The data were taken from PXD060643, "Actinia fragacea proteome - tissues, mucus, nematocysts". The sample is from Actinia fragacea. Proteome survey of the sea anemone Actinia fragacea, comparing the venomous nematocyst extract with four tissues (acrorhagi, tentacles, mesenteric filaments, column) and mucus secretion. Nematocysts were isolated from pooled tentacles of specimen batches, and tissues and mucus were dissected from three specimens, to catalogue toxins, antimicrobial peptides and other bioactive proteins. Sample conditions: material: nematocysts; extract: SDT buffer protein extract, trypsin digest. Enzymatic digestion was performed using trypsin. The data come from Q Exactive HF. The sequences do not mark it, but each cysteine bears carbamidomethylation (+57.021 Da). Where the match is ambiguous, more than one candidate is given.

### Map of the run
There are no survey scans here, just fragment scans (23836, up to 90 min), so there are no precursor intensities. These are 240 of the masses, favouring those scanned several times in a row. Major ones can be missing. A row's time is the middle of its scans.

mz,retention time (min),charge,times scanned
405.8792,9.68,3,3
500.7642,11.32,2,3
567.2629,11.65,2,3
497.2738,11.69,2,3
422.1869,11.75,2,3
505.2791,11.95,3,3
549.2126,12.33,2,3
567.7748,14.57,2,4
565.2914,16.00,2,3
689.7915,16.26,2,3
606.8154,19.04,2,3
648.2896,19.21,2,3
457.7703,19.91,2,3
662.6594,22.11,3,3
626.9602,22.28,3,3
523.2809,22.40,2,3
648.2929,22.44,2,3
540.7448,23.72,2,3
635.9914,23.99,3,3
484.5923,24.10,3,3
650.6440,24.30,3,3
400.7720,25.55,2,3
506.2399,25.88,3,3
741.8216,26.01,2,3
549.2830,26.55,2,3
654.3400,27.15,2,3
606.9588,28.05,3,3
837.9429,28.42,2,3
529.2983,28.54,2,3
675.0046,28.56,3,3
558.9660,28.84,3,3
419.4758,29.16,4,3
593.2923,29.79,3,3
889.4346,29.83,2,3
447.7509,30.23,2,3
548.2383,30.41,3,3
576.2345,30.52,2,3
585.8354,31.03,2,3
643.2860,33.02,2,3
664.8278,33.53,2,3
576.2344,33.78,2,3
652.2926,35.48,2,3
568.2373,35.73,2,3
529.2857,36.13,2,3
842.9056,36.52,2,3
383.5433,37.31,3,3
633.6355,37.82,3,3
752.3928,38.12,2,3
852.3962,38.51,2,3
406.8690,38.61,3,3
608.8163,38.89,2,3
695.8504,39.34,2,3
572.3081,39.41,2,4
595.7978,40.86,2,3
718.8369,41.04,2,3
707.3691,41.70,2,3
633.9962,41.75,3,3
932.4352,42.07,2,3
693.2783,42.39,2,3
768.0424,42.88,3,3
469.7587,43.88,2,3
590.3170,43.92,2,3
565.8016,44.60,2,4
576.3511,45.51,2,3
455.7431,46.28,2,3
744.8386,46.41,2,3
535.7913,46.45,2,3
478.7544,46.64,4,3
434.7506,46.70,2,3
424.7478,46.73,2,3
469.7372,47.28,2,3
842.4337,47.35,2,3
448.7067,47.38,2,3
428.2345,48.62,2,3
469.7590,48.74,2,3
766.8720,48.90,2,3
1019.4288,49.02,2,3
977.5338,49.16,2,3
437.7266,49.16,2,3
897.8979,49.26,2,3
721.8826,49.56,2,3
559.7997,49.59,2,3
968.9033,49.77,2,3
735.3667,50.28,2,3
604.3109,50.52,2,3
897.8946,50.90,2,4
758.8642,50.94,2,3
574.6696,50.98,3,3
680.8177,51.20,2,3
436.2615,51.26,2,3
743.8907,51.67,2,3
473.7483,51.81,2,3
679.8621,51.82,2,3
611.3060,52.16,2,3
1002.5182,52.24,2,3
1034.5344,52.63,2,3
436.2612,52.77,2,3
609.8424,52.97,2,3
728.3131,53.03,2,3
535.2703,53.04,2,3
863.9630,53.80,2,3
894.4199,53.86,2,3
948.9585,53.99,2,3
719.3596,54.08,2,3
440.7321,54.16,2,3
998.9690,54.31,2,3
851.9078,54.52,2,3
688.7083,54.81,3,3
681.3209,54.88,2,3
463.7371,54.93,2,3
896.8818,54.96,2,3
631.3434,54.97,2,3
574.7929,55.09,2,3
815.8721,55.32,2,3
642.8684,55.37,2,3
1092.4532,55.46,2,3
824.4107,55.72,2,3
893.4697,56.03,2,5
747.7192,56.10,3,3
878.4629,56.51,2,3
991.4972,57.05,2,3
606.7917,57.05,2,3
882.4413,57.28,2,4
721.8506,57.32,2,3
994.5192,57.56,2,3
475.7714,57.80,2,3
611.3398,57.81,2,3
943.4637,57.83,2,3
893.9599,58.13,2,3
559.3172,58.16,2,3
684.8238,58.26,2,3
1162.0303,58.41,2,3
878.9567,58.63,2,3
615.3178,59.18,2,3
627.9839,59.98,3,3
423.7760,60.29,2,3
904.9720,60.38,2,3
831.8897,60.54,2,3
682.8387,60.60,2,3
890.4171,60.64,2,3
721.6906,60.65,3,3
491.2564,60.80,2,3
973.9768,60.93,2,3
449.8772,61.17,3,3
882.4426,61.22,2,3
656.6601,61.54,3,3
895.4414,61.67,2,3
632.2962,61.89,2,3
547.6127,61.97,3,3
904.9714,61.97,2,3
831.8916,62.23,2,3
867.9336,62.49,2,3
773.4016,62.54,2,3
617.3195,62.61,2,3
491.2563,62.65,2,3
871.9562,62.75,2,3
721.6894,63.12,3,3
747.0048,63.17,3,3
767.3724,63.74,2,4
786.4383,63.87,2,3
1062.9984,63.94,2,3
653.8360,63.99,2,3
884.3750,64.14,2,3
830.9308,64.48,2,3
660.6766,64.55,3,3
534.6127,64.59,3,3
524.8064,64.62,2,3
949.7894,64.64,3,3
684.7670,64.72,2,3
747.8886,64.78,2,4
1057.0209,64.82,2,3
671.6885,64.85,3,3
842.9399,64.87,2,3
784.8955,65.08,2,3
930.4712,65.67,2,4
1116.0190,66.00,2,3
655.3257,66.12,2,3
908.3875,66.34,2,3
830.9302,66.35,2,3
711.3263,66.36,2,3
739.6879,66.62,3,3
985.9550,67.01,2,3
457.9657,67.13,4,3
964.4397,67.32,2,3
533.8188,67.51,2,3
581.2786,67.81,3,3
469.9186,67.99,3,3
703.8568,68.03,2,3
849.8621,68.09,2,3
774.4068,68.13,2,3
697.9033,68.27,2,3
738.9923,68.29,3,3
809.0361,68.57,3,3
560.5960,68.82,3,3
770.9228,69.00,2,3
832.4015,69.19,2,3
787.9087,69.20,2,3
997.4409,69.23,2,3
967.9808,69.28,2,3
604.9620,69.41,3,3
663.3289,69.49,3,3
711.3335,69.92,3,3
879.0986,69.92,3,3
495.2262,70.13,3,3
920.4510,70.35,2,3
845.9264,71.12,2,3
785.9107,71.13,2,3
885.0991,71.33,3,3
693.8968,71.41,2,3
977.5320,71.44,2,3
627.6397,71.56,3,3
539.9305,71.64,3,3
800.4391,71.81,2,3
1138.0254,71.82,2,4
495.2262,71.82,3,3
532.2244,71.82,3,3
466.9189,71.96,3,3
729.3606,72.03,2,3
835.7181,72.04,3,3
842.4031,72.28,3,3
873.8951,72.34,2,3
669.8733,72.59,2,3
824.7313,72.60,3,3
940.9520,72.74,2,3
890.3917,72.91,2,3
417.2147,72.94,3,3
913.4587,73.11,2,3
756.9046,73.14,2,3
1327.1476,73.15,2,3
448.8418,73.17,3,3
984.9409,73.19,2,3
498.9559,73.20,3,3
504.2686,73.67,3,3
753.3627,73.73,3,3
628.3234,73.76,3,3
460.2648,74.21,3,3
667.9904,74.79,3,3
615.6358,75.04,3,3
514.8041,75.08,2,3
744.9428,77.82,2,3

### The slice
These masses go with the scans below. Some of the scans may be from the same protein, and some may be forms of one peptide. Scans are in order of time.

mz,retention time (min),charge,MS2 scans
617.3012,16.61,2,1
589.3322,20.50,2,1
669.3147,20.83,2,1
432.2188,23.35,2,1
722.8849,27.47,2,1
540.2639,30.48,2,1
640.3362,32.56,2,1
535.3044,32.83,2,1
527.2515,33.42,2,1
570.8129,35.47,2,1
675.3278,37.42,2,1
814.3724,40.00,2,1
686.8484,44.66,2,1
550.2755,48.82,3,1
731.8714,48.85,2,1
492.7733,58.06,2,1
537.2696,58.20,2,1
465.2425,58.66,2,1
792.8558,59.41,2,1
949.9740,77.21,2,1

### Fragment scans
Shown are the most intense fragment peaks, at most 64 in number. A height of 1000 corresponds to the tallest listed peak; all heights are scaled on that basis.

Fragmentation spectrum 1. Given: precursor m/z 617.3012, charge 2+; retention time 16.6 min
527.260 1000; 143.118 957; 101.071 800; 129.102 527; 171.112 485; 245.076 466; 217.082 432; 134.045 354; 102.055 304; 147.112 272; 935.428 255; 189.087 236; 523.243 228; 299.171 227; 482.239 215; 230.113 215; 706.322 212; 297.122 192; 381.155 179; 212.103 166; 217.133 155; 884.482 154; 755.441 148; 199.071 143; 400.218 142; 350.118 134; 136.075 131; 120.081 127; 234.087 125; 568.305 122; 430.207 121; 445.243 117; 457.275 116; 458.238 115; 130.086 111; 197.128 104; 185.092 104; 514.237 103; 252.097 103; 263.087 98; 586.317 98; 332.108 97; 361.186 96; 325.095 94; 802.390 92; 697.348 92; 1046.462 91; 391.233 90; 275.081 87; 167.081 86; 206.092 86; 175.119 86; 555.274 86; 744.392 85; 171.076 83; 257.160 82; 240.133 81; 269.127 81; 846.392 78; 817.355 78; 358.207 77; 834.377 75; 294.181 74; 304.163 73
Proposed sequence: GLQTQKVESED (confident)
Source protein: Large ribosomal subunit protein eL31 (LOC116308784, A0A6P8J5Y1, Actinia tenebrosa)
Peak assignments:
- immonium Q, 101.071
- immonium E, 102.055
- y1+, 134.045
- a2+, 143.118
- b2+, 171.112
- y2-H2O+, 245.076
- y2+, 263.087
- b3+, 299.171
- y3-H2O+, 332.108
- y3+, 350.118
- int TQK, 358.207
- b4+, 400.218
- int TQKV, 457.275
- y9-H2O++, 523.243
- y6+, 706.322
- b7+, 755.441
- y7-NH3+, 817.355
- y7+, 834.377
- b8+, 884.482
- y8+, 935.428
- y9-NH3+, 1046.462

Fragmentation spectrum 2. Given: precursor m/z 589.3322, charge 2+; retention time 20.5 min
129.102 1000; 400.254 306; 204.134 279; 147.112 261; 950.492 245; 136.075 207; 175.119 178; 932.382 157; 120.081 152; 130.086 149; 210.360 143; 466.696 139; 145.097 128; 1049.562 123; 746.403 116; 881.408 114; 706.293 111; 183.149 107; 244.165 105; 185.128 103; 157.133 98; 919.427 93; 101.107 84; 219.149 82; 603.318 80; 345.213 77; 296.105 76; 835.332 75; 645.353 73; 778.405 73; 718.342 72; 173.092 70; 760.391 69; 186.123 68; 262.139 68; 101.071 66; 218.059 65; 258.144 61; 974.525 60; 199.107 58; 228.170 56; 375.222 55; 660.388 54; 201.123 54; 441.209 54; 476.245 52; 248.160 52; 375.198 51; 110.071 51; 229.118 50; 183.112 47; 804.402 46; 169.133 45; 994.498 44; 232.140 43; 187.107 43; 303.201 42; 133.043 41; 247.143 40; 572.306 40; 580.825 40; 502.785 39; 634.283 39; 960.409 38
Proposed sequence: KVGFTGSTPVGK (confident)
Source protein: 10-formyltetrahydrofolate dehydrogenase (LOC116305890, A0A6P8IXC6, Actinia tenebrosa)
Peak assignments:
- a1+, 101.107
- immonium F, 120.081
- y1-H2O+, 129.102
- y1-NH3+, 130.086
- y1+, 147.112
- y2-H2O+, 186.123
- y2-NH3+, 187.107
- y2+, 204.134
- b2+, 228.170
- y3+, 303.201
- y4+, 400.254
- y7+, 645.353
- y8+, 746.403
- b8-H2O+, 760.391
- b8+, 778.405
- y10+, 950.492
- b10+, 974.525
- y11+, 1049.562

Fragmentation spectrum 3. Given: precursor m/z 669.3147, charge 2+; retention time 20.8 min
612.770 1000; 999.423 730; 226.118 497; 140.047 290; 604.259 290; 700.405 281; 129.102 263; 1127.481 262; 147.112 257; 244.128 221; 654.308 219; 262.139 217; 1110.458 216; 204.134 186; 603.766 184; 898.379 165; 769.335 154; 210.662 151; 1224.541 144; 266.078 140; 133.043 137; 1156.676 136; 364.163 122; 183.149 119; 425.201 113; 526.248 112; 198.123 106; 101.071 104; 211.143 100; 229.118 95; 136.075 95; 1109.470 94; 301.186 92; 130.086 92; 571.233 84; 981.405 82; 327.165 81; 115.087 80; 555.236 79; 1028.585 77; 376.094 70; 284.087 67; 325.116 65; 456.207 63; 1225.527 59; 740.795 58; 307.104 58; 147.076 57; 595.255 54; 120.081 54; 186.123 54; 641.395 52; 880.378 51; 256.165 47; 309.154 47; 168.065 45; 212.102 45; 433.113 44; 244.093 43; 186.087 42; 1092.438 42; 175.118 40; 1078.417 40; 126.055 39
Proposed sequence: IPQTEDGATYDK (confident)
Source protein: 10-formyltetrahydrofolate dehydrogenase (LOC116305890, A0A6P8IXC6, Actinia tenebrosa)
Peak assignments:
- immonium Q, 101.071
- y1-H2O+, 129.102
- y1-NH3+, 130.086
- immonium Y, 136.075
- y1+, 147.112
- a2+, 183.149
- int PQ-CO, 198.123
- b2+, 211.143
- int PQ, 226.118
- int DGA, 244.093
- y2-H2O+, 244.128
- y2+, 262.139
- int PQT-H2O, 309.154
- int PQT, 327.165
- y3+, 425.201
- int PQTE, 456.207
- y4+, 526.248
- y10-H2O++, 555.236
- int PQTED, 571.233
- y11-H2O++, 603.766
- y11-NH3++, 604.259
- y11++, 612.770
- y6+, 654.308
- y7+, 769.335
- y8+, 898.379
- y9-H2O+, 981.405
- y9+, 999.423
- y10-H2O+, 1109.470
- y10-NH3+, 1110.458
- y10+, 1127.481
- y11+, 1224.541

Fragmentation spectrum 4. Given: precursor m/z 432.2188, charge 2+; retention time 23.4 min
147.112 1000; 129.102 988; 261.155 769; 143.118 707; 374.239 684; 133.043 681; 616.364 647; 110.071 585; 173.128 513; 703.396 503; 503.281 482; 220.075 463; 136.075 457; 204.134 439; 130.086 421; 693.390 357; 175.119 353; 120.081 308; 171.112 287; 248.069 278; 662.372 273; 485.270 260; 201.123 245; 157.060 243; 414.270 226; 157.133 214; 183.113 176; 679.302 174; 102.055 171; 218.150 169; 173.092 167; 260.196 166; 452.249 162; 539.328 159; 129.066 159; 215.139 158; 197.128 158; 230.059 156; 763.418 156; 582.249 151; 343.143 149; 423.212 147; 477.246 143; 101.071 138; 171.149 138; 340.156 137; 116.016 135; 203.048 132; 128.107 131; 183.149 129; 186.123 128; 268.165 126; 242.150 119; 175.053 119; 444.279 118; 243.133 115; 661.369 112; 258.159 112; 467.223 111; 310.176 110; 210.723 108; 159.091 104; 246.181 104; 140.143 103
Proposed sequence: CSLELGGK (confident)
Source protein: 10-formyltetrahydrofolate dehydrogenase (LOC116305890, A0A6P8IXC6, Actinia tenebrosa)
Peak assignments:
- immonium E, 102.055
- y1-H2O+, 129.102
- y1-NH3+, 130.086
- a1+, 133.043
- int LG-CO, 143.118
- y1+, 147.112
- int LG, 171.112
- int SL-CO, 173.128
- int SL-H2O, 183.113
- y2-H2O+, 186.123
- int SL, 201.123
- y2+, 204.134
- int LE-CO, 215.139
- a2+, 220.075
- b2-H2O+, 230.059
- int LE, 243.133
- b2+, 248.069
- y3+, 261.155
- b3-H2O+, 343.143
- y4+, 374.239
- precursor-H2O++, 423.212
- y5-H2O+, 485.270
- y5+, 503.281
- y6+, 616.364
- y7+, 703.396

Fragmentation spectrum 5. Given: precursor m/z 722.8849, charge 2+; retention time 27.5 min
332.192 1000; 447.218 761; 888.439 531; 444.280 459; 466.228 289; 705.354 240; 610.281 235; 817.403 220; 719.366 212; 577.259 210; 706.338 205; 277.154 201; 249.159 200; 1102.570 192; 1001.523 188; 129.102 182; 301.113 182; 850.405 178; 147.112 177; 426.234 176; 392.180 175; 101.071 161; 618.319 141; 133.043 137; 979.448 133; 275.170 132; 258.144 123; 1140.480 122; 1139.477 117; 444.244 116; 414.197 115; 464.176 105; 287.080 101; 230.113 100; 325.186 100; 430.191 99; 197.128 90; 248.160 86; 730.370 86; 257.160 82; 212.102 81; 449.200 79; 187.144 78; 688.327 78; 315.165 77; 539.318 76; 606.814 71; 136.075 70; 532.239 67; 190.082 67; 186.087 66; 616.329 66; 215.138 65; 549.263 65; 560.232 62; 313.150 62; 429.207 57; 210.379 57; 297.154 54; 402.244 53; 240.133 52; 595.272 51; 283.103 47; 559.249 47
Proposed sequence: LTQTIASNGN[Deamidated]PVTK (probable); or LTQTIASN[Deamidated]GNPVTK (unlikely)
The peaks do not settle the modification site.
Source protein: calcium/calmodulin-dependent protein kinase (LOC116289403, A0A6P8H9H1, Actinia tenebrosa)
Peak assignments, assuming the first:
- immonium Q, 101.071
- y1-H2O+, 129.102
- y1+, 147.112
- a2+, 187.144
- b2-H2O+, 197.128
- b2+, 215.138
- y2+, 248.160
- b3-H2O+, 325.186
- b4-H2O+, 426.234
- b4+, 444.244
- y4+, 444.280
- b5-H2O+, 539.318
- y12-H2O++, 606.814
- y6+, 616.329
- y7+, 730.370
- y8+, 817.403
- y9+, 888.439
- y10+, 1001.523
- y11+, 1102.570

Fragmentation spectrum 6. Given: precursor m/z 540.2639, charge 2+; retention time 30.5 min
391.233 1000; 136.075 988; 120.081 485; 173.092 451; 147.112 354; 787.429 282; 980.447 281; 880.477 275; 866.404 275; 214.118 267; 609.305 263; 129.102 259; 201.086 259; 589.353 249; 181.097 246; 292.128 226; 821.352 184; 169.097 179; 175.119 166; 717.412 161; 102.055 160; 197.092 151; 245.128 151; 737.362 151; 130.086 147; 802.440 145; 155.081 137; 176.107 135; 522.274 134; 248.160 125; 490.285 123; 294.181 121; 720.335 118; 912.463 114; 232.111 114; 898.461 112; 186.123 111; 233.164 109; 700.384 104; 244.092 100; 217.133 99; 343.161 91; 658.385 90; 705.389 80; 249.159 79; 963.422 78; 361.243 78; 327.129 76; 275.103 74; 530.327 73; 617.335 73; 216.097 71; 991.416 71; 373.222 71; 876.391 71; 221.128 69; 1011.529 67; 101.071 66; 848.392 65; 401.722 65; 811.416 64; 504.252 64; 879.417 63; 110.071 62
Proposed sequence: VNEQSMPFK (confident)
Source protein: Myophilin-like (LOC116290245, A0A6P8HDH6, Actinia tenebrosa)
Peak assignments:
- immonium Q, 101.071
- immonium E, 102.055
- immonium F, 120.081
- y1-H2O+, 129.102
- y1-NH3+, 130.086
- y1+, 147.112
- a2+, 186.123
- b2-NH3+, 197.092
- b2+, 214.118
- y2+, 294.181
- b3+, 343.161
- y3-H2O+, 373.222
- y3+, 391.233
- y4+, 522.274
- y5+, 609.305
- y6-NH3+, 720.335
- y6+, 737.362
- y7-H2O+, 848.392
- y7+, 866.404
- y8-NH3+, 963.422
- y8+, 980.447
Further peaks fit a co-eluting peptide: AEYQVEITK (2+, m/z 540.78): b2+ 201.086, y2+ 248.160, y3+ 361.243, y4+ 490.285, y5+ 589.353, y6+ 717.412, y7+ 880.477

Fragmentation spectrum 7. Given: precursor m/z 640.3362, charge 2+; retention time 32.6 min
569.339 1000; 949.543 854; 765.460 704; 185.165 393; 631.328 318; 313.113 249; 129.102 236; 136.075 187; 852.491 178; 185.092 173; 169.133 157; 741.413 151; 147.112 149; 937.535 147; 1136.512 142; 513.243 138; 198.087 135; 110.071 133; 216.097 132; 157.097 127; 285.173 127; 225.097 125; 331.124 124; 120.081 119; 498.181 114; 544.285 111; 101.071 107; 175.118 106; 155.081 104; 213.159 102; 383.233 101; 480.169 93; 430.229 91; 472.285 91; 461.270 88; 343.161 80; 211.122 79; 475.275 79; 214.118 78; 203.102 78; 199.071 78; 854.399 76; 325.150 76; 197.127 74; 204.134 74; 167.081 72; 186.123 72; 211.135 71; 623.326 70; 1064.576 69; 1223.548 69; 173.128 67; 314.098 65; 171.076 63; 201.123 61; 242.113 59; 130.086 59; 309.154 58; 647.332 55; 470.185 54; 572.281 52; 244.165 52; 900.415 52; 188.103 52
Proposed sequence: QSDPSPVPPISR (confident)
Source protein: Caspase-8 (LOC116297720, A0A6P8I241, Actinia tenebrosa)
Peak assignments:
- a1+, 101.071
- int PS-CO, 157.097
- int PS-H2O, 167.081
- int PV-CO, 169.133
- int IS-CO, 173.128
- y1+, 175.118
- int PS, 185.092
- a2+, 188.103
- int PV, 197.127
- b2-H2O+, 198.087
- b2-NH3+, 199.071
- int IS, 201.123
- b2+, 216.097
- b3-H2O+, 313.113
- b3-NH3+, 314.098
- b3+, 331.124
- y7++, 383.233
- y4+, 472.285
- y9++, 475.275
- b5-NH3+, 498.181
- y5+, 569.339
- precursor-H2O++, 631.328
- y7+, 765.460
- y8+, 852.491
- y9+, 949.543
- y10+, 1064.576

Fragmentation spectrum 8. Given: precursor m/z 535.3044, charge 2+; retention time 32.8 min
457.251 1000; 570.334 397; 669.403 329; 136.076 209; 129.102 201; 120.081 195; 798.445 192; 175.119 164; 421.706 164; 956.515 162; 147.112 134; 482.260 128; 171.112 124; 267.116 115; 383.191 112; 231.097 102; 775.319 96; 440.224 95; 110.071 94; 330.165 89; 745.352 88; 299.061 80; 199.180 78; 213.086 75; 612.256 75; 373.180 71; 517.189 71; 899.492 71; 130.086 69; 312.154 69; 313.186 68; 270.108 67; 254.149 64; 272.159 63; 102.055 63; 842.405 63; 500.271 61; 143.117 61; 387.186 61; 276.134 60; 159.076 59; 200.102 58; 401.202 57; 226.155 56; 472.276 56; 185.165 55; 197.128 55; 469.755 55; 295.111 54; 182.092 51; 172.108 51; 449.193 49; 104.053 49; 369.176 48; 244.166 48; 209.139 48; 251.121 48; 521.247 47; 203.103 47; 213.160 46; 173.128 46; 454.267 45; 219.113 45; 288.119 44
Proposed sequence: LGTEVIPGQR (confident)
Source protein: Nck-associated protein 1 homolog isoform X2 (LOC116294716, A0A6P8I037, Actinia tenebrosa)
Peak assignments:
- immonium E, 102.055
- a2+, 143.117
- int GT, 159.076
- b2+, 171.112
- y1+, 175.119
- int VI-CO, 185.165
- int TE-CO, 203.103
- int TE-H2O, 213.086
- int VI, 213.160
- int TE, 231.097
- a3+, 244.166
- b3-H2O+, 254.149
- int GTE-H2O, 270.108
- b3+, 272.159
- int GTE, 288.119
- int TEV-H2O, 312.154
- int TEV, 330.165
- b4-H2O+, 383.191
- int GTEV, 387.186
- b4+, 401.202
- y4-NH3+, 440.224
- y4+, 457.251
- y9-H2O++, 469.755
- a5+, 472.276
- b5-H2O+, 482.260
- b5+, 500.271
- y5+, 570.334
- y6+, 669.403
- y7+, 798.445
- y8+, 899.492
- y9+, 956.515

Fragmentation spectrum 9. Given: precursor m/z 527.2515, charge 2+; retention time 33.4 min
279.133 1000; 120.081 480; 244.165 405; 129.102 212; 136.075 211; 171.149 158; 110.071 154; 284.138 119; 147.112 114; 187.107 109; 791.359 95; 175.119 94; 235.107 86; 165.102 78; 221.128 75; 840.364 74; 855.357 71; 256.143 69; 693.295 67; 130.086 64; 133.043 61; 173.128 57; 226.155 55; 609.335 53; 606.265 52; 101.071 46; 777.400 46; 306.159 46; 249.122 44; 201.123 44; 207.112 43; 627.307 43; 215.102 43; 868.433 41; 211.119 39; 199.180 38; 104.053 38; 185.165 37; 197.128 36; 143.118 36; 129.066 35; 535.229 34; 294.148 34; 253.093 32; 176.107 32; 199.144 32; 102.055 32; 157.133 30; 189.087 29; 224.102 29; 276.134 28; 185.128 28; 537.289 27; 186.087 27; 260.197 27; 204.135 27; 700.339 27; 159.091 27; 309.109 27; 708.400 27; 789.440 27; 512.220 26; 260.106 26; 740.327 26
Proposed sequence: VVDLDSMM[Oxidation]K (probable)
Source protein: Nck-associated protein 1 homolog isoform X2 (LOC116294716, A0A6P8I037, Actinia tenebrosa)
Peak assignments:
- immonium M, 104.053
- y1-H2O+, 129.102
- y1-NH3+, 130.086
- y1+, 147.112
- a2+, 171.149
- b2+, 199.144
- y2+, 294.148
- y4+, 512.220
- y6+, 740.327
- y7-CH4SO+, 791.359
- y7+, 855.357
Further peaks fit a co-eluting peptide: DVFSAACER (2+, m/z 527.74): y1+ 175.119, b2+ 215.102, y4+ 535.229, y5+ 606.265, y6+ 693.295, y7+ 840.364

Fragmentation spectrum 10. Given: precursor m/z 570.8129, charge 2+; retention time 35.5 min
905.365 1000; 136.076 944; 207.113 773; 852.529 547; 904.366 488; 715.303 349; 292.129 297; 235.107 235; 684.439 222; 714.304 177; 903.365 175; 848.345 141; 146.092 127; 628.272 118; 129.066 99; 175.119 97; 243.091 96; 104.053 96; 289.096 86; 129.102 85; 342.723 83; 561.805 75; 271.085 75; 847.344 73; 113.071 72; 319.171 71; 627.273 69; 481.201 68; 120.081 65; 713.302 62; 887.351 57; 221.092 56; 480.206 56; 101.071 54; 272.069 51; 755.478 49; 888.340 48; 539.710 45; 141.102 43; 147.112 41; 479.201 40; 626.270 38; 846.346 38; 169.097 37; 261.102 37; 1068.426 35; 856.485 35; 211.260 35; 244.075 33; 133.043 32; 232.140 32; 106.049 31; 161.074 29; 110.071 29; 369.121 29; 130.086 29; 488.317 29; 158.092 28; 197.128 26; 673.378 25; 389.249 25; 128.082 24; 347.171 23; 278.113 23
Proposed sequence: QCPAPVVTLR (confident)
Source protein: Caspase-8 (LOC116297720, A0A6P8I241, Actinia tenebrosa)
Peak assignments:
- a1+, 101.071
- immonium C(cam), 133.043
- y1-NH3+, 158.092
- y1+, 175.119
- a2+, 261.102
- b2-H2O+, 271.085
- b2-NH3+, 272.069
- b2+, 289.096
- y6++, 342.723
- b3-NH3+, 369.121
- y3+, 389.249
- y4+, 488.317
- precursor-H2O++, 561.805
- y6+, 684.439
- y7+, 755.478
- y8+, 852.529

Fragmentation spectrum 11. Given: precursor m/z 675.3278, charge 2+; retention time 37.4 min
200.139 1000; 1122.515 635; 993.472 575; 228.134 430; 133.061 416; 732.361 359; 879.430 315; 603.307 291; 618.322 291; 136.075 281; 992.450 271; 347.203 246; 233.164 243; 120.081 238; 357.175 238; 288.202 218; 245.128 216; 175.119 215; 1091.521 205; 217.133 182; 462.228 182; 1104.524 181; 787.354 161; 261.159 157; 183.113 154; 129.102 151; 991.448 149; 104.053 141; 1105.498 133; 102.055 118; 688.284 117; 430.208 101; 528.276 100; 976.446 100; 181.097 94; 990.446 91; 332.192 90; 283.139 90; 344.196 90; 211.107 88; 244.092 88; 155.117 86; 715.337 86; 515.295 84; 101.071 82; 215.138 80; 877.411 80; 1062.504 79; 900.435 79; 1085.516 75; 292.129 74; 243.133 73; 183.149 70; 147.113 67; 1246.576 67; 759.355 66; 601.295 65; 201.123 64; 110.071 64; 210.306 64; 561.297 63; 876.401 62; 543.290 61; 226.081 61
Proposed sequence: NLENFNGVDTAR (confident)
Source protein: Nck-associated protein 1 homolog isoform X2 (LOC116294716, A0A6P8I037, Actinia tenebrosa)
Peak assignments:
- immonium E, 102.055
- immonium F, 120.081
- y1+, 175.119
- a2+, 200.139
- b2-NH3+, 211.107
- int LE-CO, 215.138
- int EN-H2O, 226.081
- b2+, 228.134
- int LE, 243.133
- int EN, 244.092
- y3+, 347.203
- b3+, 357.175
- y4+, 462.228
- y5-H2O+, 543.290
- y5+, 561.297
- y6-NH3+, 601.295
- y6+, 618.322
- y7-NH3+, 715.337
- y7+, 732.361
- y8+, 879.430
- y9-NH3+, 976.446
- y9+, 993.472
- y10-NH3+, 1105.498
- y10+, 1122.515

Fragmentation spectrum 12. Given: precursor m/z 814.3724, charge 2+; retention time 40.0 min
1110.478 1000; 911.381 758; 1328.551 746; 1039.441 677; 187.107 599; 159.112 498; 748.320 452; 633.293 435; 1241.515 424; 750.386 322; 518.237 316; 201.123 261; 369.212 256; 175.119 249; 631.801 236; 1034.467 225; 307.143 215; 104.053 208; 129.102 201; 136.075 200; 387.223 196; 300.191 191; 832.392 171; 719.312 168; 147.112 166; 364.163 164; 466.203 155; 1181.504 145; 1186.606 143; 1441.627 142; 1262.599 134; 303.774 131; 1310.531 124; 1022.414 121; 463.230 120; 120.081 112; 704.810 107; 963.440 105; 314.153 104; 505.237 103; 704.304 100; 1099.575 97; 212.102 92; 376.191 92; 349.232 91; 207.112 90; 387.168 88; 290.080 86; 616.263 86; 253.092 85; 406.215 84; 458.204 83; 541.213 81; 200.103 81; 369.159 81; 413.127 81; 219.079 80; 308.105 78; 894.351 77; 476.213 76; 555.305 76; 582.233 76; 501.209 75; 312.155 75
Proposed sequence: SVISMAQYDQENSR (confident)
Source protein: Nck-associated protein 1 homolog isoform X2 (LOC116294716, A0A6P8I037, Actinia tenebrosa)
Peak assignments:
- immonium M, 104.053
- immonium Y, 136.075
- a2+, 159.112
- y1+, 175.119
- b2+, 187.107
- int AQ, 200.103
- int IS, 201.123
- int SM, 219.079
- b3+, 300.191
- b4-H2O+, 369.212
- y3+, 376.191
- b4+, 387.223
- y4+, 505.237
- y5-NH3+, 616.263
- y5+, 633.293
- y6+, 748.320
- y7-NH3+, 894.351
- y7+, 911.381
- y8-NH3+, 1022.414
- y8+, 1039.441
- y9+, 1110.478
- y10+, 1241.515
- y11-H2O+, 1310.531
- y11+, 1328.551
- y12+, 1441.627

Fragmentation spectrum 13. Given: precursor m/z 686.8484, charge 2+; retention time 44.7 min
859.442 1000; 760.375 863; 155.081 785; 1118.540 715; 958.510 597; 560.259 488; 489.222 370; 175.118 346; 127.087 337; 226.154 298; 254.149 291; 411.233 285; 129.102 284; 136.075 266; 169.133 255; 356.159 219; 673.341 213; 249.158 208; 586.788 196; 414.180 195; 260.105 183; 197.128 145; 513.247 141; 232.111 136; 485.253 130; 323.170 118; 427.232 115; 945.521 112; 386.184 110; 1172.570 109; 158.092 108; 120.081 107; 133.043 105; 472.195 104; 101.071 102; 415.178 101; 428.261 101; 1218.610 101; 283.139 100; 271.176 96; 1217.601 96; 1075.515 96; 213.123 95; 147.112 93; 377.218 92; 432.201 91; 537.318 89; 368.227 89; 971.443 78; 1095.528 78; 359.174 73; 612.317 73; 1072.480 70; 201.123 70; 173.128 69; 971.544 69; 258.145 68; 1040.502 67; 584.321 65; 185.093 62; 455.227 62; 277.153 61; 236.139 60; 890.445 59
Proposed sequence: GPVCVVSIAGPCR selected as M+1 (probable)
Source protein: Guanylate-binding protein 2-like (LOC116308679, A0A6P8JF70, Actinia tenebrosa)
Peak assignments:
- a2+, 127.087
- immonium C(cam), 133.043
- b2+, 155.081
- y1-NH3+, 158.092
- int PV-CO, 169.133
- int SI-CO, 173.128
- y1+, 175.118
- int PV, 197.128
- int SI, 201.123
- a3+, 226.154
- int VC-CO, 232.111
- b3-H2O+, 236.139
- b3+, 254.149
- int VC, 260.105
- int VCV, 359.174
- a4+, 386.184
- b4+, 414.180
- y3-NH3+, 415.178
- y3+, 432.201
- y4-NH3+, 472.195
- a5+, 485.253
- y4+, 489.222
- b5+, 513.247
- y5+, 560.259
- a6+, 584.321
- b6+, 612.317
- y6+, 673.341
- y7+, 760.375
- y8+, 859.442
- y9+, 958.510
- y10+, 1118.540
- y11+, 1217.601
- y11+ isotope, 1218.610

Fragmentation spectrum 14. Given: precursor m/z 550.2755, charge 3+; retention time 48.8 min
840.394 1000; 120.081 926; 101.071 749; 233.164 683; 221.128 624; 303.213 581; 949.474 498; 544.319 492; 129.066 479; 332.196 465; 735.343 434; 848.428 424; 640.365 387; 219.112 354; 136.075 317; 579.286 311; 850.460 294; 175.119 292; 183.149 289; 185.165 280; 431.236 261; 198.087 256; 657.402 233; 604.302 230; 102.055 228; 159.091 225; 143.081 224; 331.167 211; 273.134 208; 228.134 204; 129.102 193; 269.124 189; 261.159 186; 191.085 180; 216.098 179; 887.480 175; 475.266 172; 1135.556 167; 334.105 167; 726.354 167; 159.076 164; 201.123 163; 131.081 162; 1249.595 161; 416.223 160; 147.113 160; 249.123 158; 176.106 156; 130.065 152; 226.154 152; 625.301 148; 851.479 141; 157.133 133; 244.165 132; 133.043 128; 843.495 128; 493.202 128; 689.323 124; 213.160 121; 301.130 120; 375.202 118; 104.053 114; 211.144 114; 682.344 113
Proposed sequence: GASAINWTLMEGDKR (confident)
Source protein: 10-formyltetrahydrofolate dehydrogenase (LOC116305890, A0A6P8IXC6, Actinia tenebrosa)
Peak assignments:
- a2+, 101.071
- immonium E, 102.055
- immonium M, 104.053
- b2+, 129.066
- immonium W, 159.091
- y1+, 175.119
- b3-H2O+, 198.087
- b3+, 216.098
- b4-H2O+, 269.124
- y2+, 303.213
- y4+, 475.266
- y5+, 604.302
- y10++, 625.301
- y6+, 735.343
- y7+, 848.428
- y8+, 949.474
- y9+, 1135.556
- y10+, 1249.595
Further peaks fit a co-eluting peptide: SMDLEECQIIQQR (3+, m/z 550.59): b3+ 334.105, y3+ 431.236, y4+ 544.319, y5+ 657.402

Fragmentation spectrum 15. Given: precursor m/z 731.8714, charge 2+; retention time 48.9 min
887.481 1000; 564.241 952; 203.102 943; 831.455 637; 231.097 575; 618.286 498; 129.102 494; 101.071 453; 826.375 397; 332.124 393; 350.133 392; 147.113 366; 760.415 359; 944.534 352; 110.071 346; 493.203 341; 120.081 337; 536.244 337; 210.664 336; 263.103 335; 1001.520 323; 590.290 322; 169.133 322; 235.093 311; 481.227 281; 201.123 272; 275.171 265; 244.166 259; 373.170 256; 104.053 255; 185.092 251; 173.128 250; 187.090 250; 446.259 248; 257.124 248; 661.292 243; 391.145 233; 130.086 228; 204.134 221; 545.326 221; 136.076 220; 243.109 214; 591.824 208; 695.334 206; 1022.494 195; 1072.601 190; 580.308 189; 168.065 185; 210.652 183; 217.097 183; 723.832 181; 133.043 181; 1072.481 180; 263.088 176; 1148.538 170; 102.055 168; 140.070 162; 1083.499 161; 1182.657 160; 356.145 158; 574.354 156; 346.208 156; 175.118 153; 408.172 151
Proposed sequence: MMQQIASQVGELK (confident)
Source protein: Nck-associated protein 1 homolog isoform X2 (LOC116294716, A0A6P8I037, Actinia tenebrosa)
Peak assignments:
- immonium Q, 101.071
- immonium E, 102.055
- immonium M, 104.053
- y1-H2O+, 129.102
- y1-NH3+, 130.086
- y1+, 147.113
- a2+, 235.093
- b2+, 263.088
- b3+, 391.145
- y4+, 446.259
- y5+, 545.326
- y11-H2O++, 591.824
- y7+, 760.415
- y8+, 831.455
- y9+, 944.534
- y10+, 1072.601
- y11-H2O+, 1182.657

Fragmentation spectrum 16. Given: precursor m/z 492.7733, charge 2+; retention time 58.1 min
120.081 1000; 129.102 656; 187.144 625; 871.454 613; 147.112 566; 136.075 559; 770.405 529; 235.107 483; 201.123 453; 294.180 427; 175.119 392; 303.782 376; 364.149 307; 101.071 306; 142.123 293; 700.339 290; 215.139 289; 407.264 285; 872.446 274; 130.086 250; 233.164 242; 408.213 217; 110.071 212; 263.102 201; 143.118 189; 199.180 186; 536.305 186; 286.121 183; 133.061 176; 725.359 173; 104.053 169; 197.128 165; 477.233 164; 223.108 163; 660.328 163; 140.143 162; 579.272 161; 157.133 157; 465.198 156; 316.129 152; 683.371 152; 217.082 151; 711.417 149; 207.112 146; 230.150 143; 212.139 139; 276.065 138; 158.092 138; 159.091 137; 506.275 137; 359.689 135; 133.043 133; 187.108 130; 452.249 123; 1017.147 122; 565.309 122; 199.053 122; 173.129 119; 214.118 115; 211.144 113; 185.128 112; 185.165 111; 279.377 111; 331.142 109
Proposed sequence: ITSFELFK (confident)
Source protein: Nck-associated protein 1 homolog isoform X2 (LOC116294716, A0A6P8I037, Actinia tenebrosa)
Peak assignments:
- immonium F, 120.081
- y1-H2O+, 129.102
- y1-NH3+, 130.086
- y1+, 147.112
- a2+, 187.144
- b2-H2O+, 197.128
- b2+, 215.139
- y2+, 294.180
- int SFE, 364.149
- y3+, 407.264
- int TSFE, 465.198
- int SFEL, 477.233
- y4+, 536.305
- y5+, 683.371
- y6+, 770.405
- y7+, 871.454

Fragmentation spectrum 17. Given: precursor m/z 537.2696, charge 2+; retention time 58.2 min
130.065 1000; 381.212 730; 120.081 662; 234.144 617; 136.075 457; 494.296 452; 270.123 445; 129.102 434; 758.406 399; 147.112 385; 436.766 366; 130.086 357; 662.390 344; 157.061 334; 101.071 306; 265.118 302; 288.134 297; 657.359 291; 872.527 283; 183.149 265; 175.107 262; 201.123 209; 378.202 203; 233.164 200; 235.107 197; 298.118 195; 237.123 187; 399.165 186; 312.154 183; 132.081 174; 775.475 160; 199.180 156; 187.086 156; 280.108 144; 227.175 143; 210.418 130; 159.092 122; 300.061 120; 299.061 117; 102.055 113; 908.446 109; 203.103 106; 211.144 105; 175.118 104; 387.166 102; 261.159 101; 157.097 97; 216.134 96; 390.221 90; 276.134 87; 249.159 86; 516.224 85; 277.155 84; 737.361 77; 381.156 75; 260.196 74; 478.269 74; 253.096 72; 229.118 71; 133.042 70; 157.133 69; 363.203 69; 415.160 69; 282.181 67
Proposed sequence: EWTYIFSK (confident)
Source protein: Nck-associated protein 1 homolog isoform X2 (LOC116294716, A0A6P8I037, Actinia tenebrosa)
Peak assignments:
- a1+, 102.055
- immonium F, 120.081
- y1-H2O+, 129.102
- y1-NH3+, 130.086
- immonium Y, 136.075
- y1+, 147.112
- immonium W, 159.092
- y2-H2O+, 216.134
- y2+, 234.144
- a2+, 288.134
- b2-H2O+, 298.118
- y3-H2O+, 363.203
- int TYI, 378.202
- y3+, 381.212
- b3-H2O+, 399.165
- y4+, 494.296
- y5+, 657.359
- y6+, 758.406
Further peaks fit a co-eluting peptide: TTPLALSMLK (2+, m/z 537.82): b2+ 203.103, y2+ 260.196, y4+ 478.269, y6+ 662.390, y7+ 775.475, y8+ 872.527

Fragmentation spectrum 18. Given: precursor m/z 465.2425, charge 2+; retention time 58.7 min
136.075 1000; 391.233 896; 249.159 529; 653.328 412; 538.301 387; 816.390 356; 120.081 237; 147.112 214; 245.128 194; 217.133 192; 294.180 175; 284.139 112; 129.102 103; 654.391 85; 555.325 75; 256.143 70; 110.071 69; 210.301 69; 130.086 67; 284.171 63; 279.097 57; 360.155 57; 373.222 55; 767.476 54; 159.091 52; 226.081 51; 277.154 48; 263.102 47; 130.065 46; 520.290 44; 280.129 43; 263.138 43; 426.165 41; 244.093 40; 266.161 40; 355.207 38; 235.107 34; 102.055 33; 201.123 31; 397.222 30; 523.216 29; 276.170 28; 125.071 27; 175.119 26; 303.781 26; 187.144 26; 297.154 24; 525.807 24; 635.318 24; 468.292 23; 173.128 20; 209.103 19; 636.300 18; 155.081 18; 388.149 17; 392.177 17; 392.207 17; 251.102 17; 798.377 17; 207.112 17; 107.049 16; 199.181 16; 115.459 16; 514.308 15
Proposed sequence: LYDFPFK (confident)
Source protein: Nck-associated protein 1 homolog isoform X2 (LOC116294716, A0A6P8I037, Actinia tenebrosa)
Peak assignments:
- immonium F, 120.081
- y1-H2O+, 129.102
- y1-NH3+, 130.086
- immonium Y, 136.075
- y1+, 147.112
- int FP-CO, 217.133
- int DF-CO, 235.107
- int FP, 245.128
- a2+, 249.159
- int YD-CO, 251.102
- int DF, 263.102
- y2-H2O+, 276.170
- b2+, 277.154
- int YD, 279.097
- y2+, 294.180
- int DFP, 360.155
- y3-H2O+, 373.222
- y3+, 391.233
- b3+, 392.177
- int YDF, 426.165
- y4-H2O+, 520.290
- int YDFP, 523.216
- y4+, 538.301
- y5-H2O+, 635.318
- b5+, 636.300
- y5+, 653.328
- y6-H2O+, 798.377
- y6+, 816.390

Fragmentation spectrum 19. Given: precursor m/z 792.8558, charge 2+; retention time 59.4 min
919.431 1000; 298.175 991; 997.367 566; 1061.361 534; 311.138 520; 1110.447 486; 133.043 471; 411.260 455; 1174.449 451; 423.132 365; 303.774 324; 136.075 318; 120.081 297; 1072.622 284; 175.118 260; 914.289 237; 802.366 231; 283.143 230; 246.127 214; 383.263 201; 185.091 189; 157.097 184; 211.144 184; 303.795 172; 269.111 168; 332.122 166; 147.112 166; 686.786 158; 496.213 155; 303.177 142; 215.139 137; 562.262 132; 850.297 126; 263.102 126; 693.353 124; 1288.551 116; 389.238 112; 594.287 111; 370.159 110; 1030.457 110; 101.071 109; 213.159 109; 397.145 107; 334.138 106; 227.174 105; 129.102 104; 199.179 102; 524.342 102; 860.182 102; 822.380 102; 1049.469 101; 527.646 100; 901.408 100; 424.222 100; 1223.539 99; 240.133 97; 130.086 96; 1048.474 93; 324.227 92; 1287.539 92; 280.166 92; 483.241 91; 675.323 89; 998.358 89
Proposed sequence: SPLIIFSDCDM[Oxidation]DR (confident)
Source protein: 10-formyltetrahydrofolate dehydrogenase (LOC116305890, A0A6P8IXC6, Actinia tenebrosa)
Peak assignments:
- immonium F, 120.081
- immonium C(cam), 133.043
- a2+, 157.097
- y1+, 175.118
- b2+, 185.091
- b3-H2O+, 280.166
- b3+, 298.175
- int PLI, 324.227
- a4+, 383.263
- b4+, 411.260
- b5+, 524.342
- y7-CH4SO+, 850.297
- y7+, 914.289
- y8-CH4SO+, 997.367
- y8+, 1061.361
- y9-CH4SO+, 1110.447
- y9+, 1174.449
- y10-CH4SO+, 1223.539
- y10+, 1287.539
- y10+ isotope, 1288.551

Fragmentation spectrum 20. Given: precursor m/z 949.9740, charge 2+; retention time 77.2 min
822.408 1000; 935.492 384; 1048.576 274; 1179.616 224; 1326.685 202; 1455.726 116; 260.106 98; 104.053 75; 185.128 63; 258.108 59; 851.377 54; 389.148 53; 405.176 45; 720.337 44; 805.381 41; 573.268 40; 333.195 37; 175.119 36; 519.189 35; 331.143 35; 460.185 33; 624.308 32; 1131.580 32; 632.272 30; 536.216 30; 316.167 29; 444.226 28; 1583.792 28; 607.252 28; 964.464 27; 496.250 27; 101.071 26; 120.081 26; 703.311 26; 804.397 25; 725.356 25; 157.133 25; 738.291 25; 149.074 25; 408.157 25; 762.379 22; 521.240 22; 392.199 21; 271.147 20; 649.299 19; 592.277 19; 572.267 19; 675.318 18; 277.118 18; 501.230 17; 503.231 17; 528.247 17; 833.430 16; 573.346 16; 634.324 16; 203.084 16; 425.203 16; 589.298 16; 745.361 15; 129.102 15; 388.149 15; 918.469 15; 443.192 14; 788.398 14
Proposed sequence: LAMQEFMLLPTGASSFR (probable)
Source protein: Enolase (LOC116297526, A0A6P8I1G4, Actinia tenebrosa)
Peak assignments:
- immonium Q, 101.071
- immonium M, 104.053
- immonium F, 120.081
- a2+, 157.133
- y1+, 175.119
- b2+, 185.128
- int AM, 203.084
- int QE, 258.108
- int MQ, 260.106
- int EF, 277.118
- b3+, 316.167
- int AMQ, 331.143
- int MQE, 389.148
- int FML, 392.199
- int QEF, 405.176
- int EFM, 408.157
- b4+, 444.226
- int AMQE, 460.185
- y4+, 496.250
- int PTGASS, 501.230
- int EFML, 521.240
- int MQEF, 536.216
- b5+, 573.268
- y6+, 624.308
- b6-NH3+, 703.311
- b6+, 720.337
- y7+, 725.356
- y8-H2O+, 804.397
- y8-NH3+, 805.381
- y8+, 822.408
- b7+, 851.377
- y9-NH3+, 918.469
- y9+, 935.492
- b8+, 964.464
- y10+, 1048.576
- y11+, 1179.616
- y12+, 1326.685
- y13+, 1455.726
- y14+, 1583.792

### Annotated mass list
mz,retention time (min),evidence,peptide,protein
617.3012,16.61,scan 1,GLQTQKVESED,Large ribosomal subunit protein eL31 (A0A6P8J5Y1)
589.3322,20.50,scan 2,KVGFTGSTPVGK,10-formyltetrahydrofolate dehydrogenase (A0A6P8IXC6)
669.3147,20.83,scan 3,IPQTEDGATYDK,10-formyltetrahydrofolate dehydrogenase (A0A6P8IXC6)
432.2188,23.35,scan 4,CSLELGGK,10-formyltetrahydrofolate dehydrogenase (A0A6P8IXC6)
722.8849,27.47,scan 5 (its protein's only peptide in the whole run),LTQTIASNGN[Deamidated]PVTK (site uncertain),calcium/calmodulin-dependent protein kinase (A0A6P8H9H1) (rests on one peptide)
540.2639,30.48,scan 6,VNEQSMPFK,Myophilin-like (A0A6P8HDH6)
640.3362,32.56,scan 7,QSDPSPVPPISR,Caspase-8 (A0A6P8I241)
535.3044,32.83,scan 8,LGTEVIPGQR,Nck-associated protein 1 homolog isoform X2 (A0A6P8I037)
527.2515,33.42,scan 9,VVDLDSMM[Oxidation]K,Nck-associated protein 1 homolog isoform X2 (A0A6P8I037)
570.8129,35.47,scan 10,QCPAPVVTLR,Caspase-8 (A0A6P8I241)
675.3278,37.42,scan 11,NLENFNGVDTAR,Nck-associated protein 1 homolog isoform X2 (A0A6P8I037)
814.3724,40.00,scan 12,SVISMAQYDQENSR,Nck-associated protein 1 homolog isoform X2 (A0A6P8I037)
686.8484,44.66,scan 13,GPVCVVSIAGPCR selected as M+1,Guanylate-binding protein 2-like (A0A6P8JF70)
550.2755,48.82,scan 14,GASAINWTLMEGDKR,10-formyltetrahydrofolate dehydrogenase (A0A6P8IXC6)
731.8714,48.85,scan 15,MMQQIASQVGELK,Nck-associated protein 1 homolog isoform X2 (A0A6P8I037)
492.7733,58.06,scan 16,ITSFELFK,Nck-associated protein 1 homolog isoform X2 (A0A6P8I037)
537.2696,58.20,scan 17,EWTYIFSK,Nck-associated protein 1 homolog isoform X2 (A0A6P8I037)
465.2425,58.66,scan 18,LYDFPFK,Nck-associated protein 1 homolog isoform X2 (A0A6P8I037)
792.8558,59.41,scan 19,SPLIIFSDCDM[Oxidation]DR,10-formyltetrahydrofolate dehydrogenase (A0A6P8IXC6)
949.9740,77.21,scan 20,LAMQEFMLLPTGASSFR,Enolase (A0A6P8I1G4)

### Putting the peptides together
- Scans 2, 3, 4, 14 and 19: 5 peptides of 10-formyltetrahydrofolate dehydrogenase (LOC116305890, A0A6P8IXC6, Actinia tenebrosa). These scans cover residues 140-154, 216-227, 669-680 and 694-714 of its 926 residues.
- Scans 7 and 10: 2 peptides of Caspase-8 (LOC116297720, A0A6P8I241, Actinia tenebrosa). These scans cover residues 191-202 and 505-514 of its 522 residues.
- Scans 8, 9, 11, 12, 15, 16, 17 and 18: 8 peptides of Nck-associated protein 1 homolog isoform X2 (LOC116294716, A0A6P8I037, Actinia tenebrosa). These scans cover residues 717-730, 750-761, 850-862, 1127-1133, 1136-1145, 1210-1217, 1317-1325 and 1382-1389 of its 1436 residues.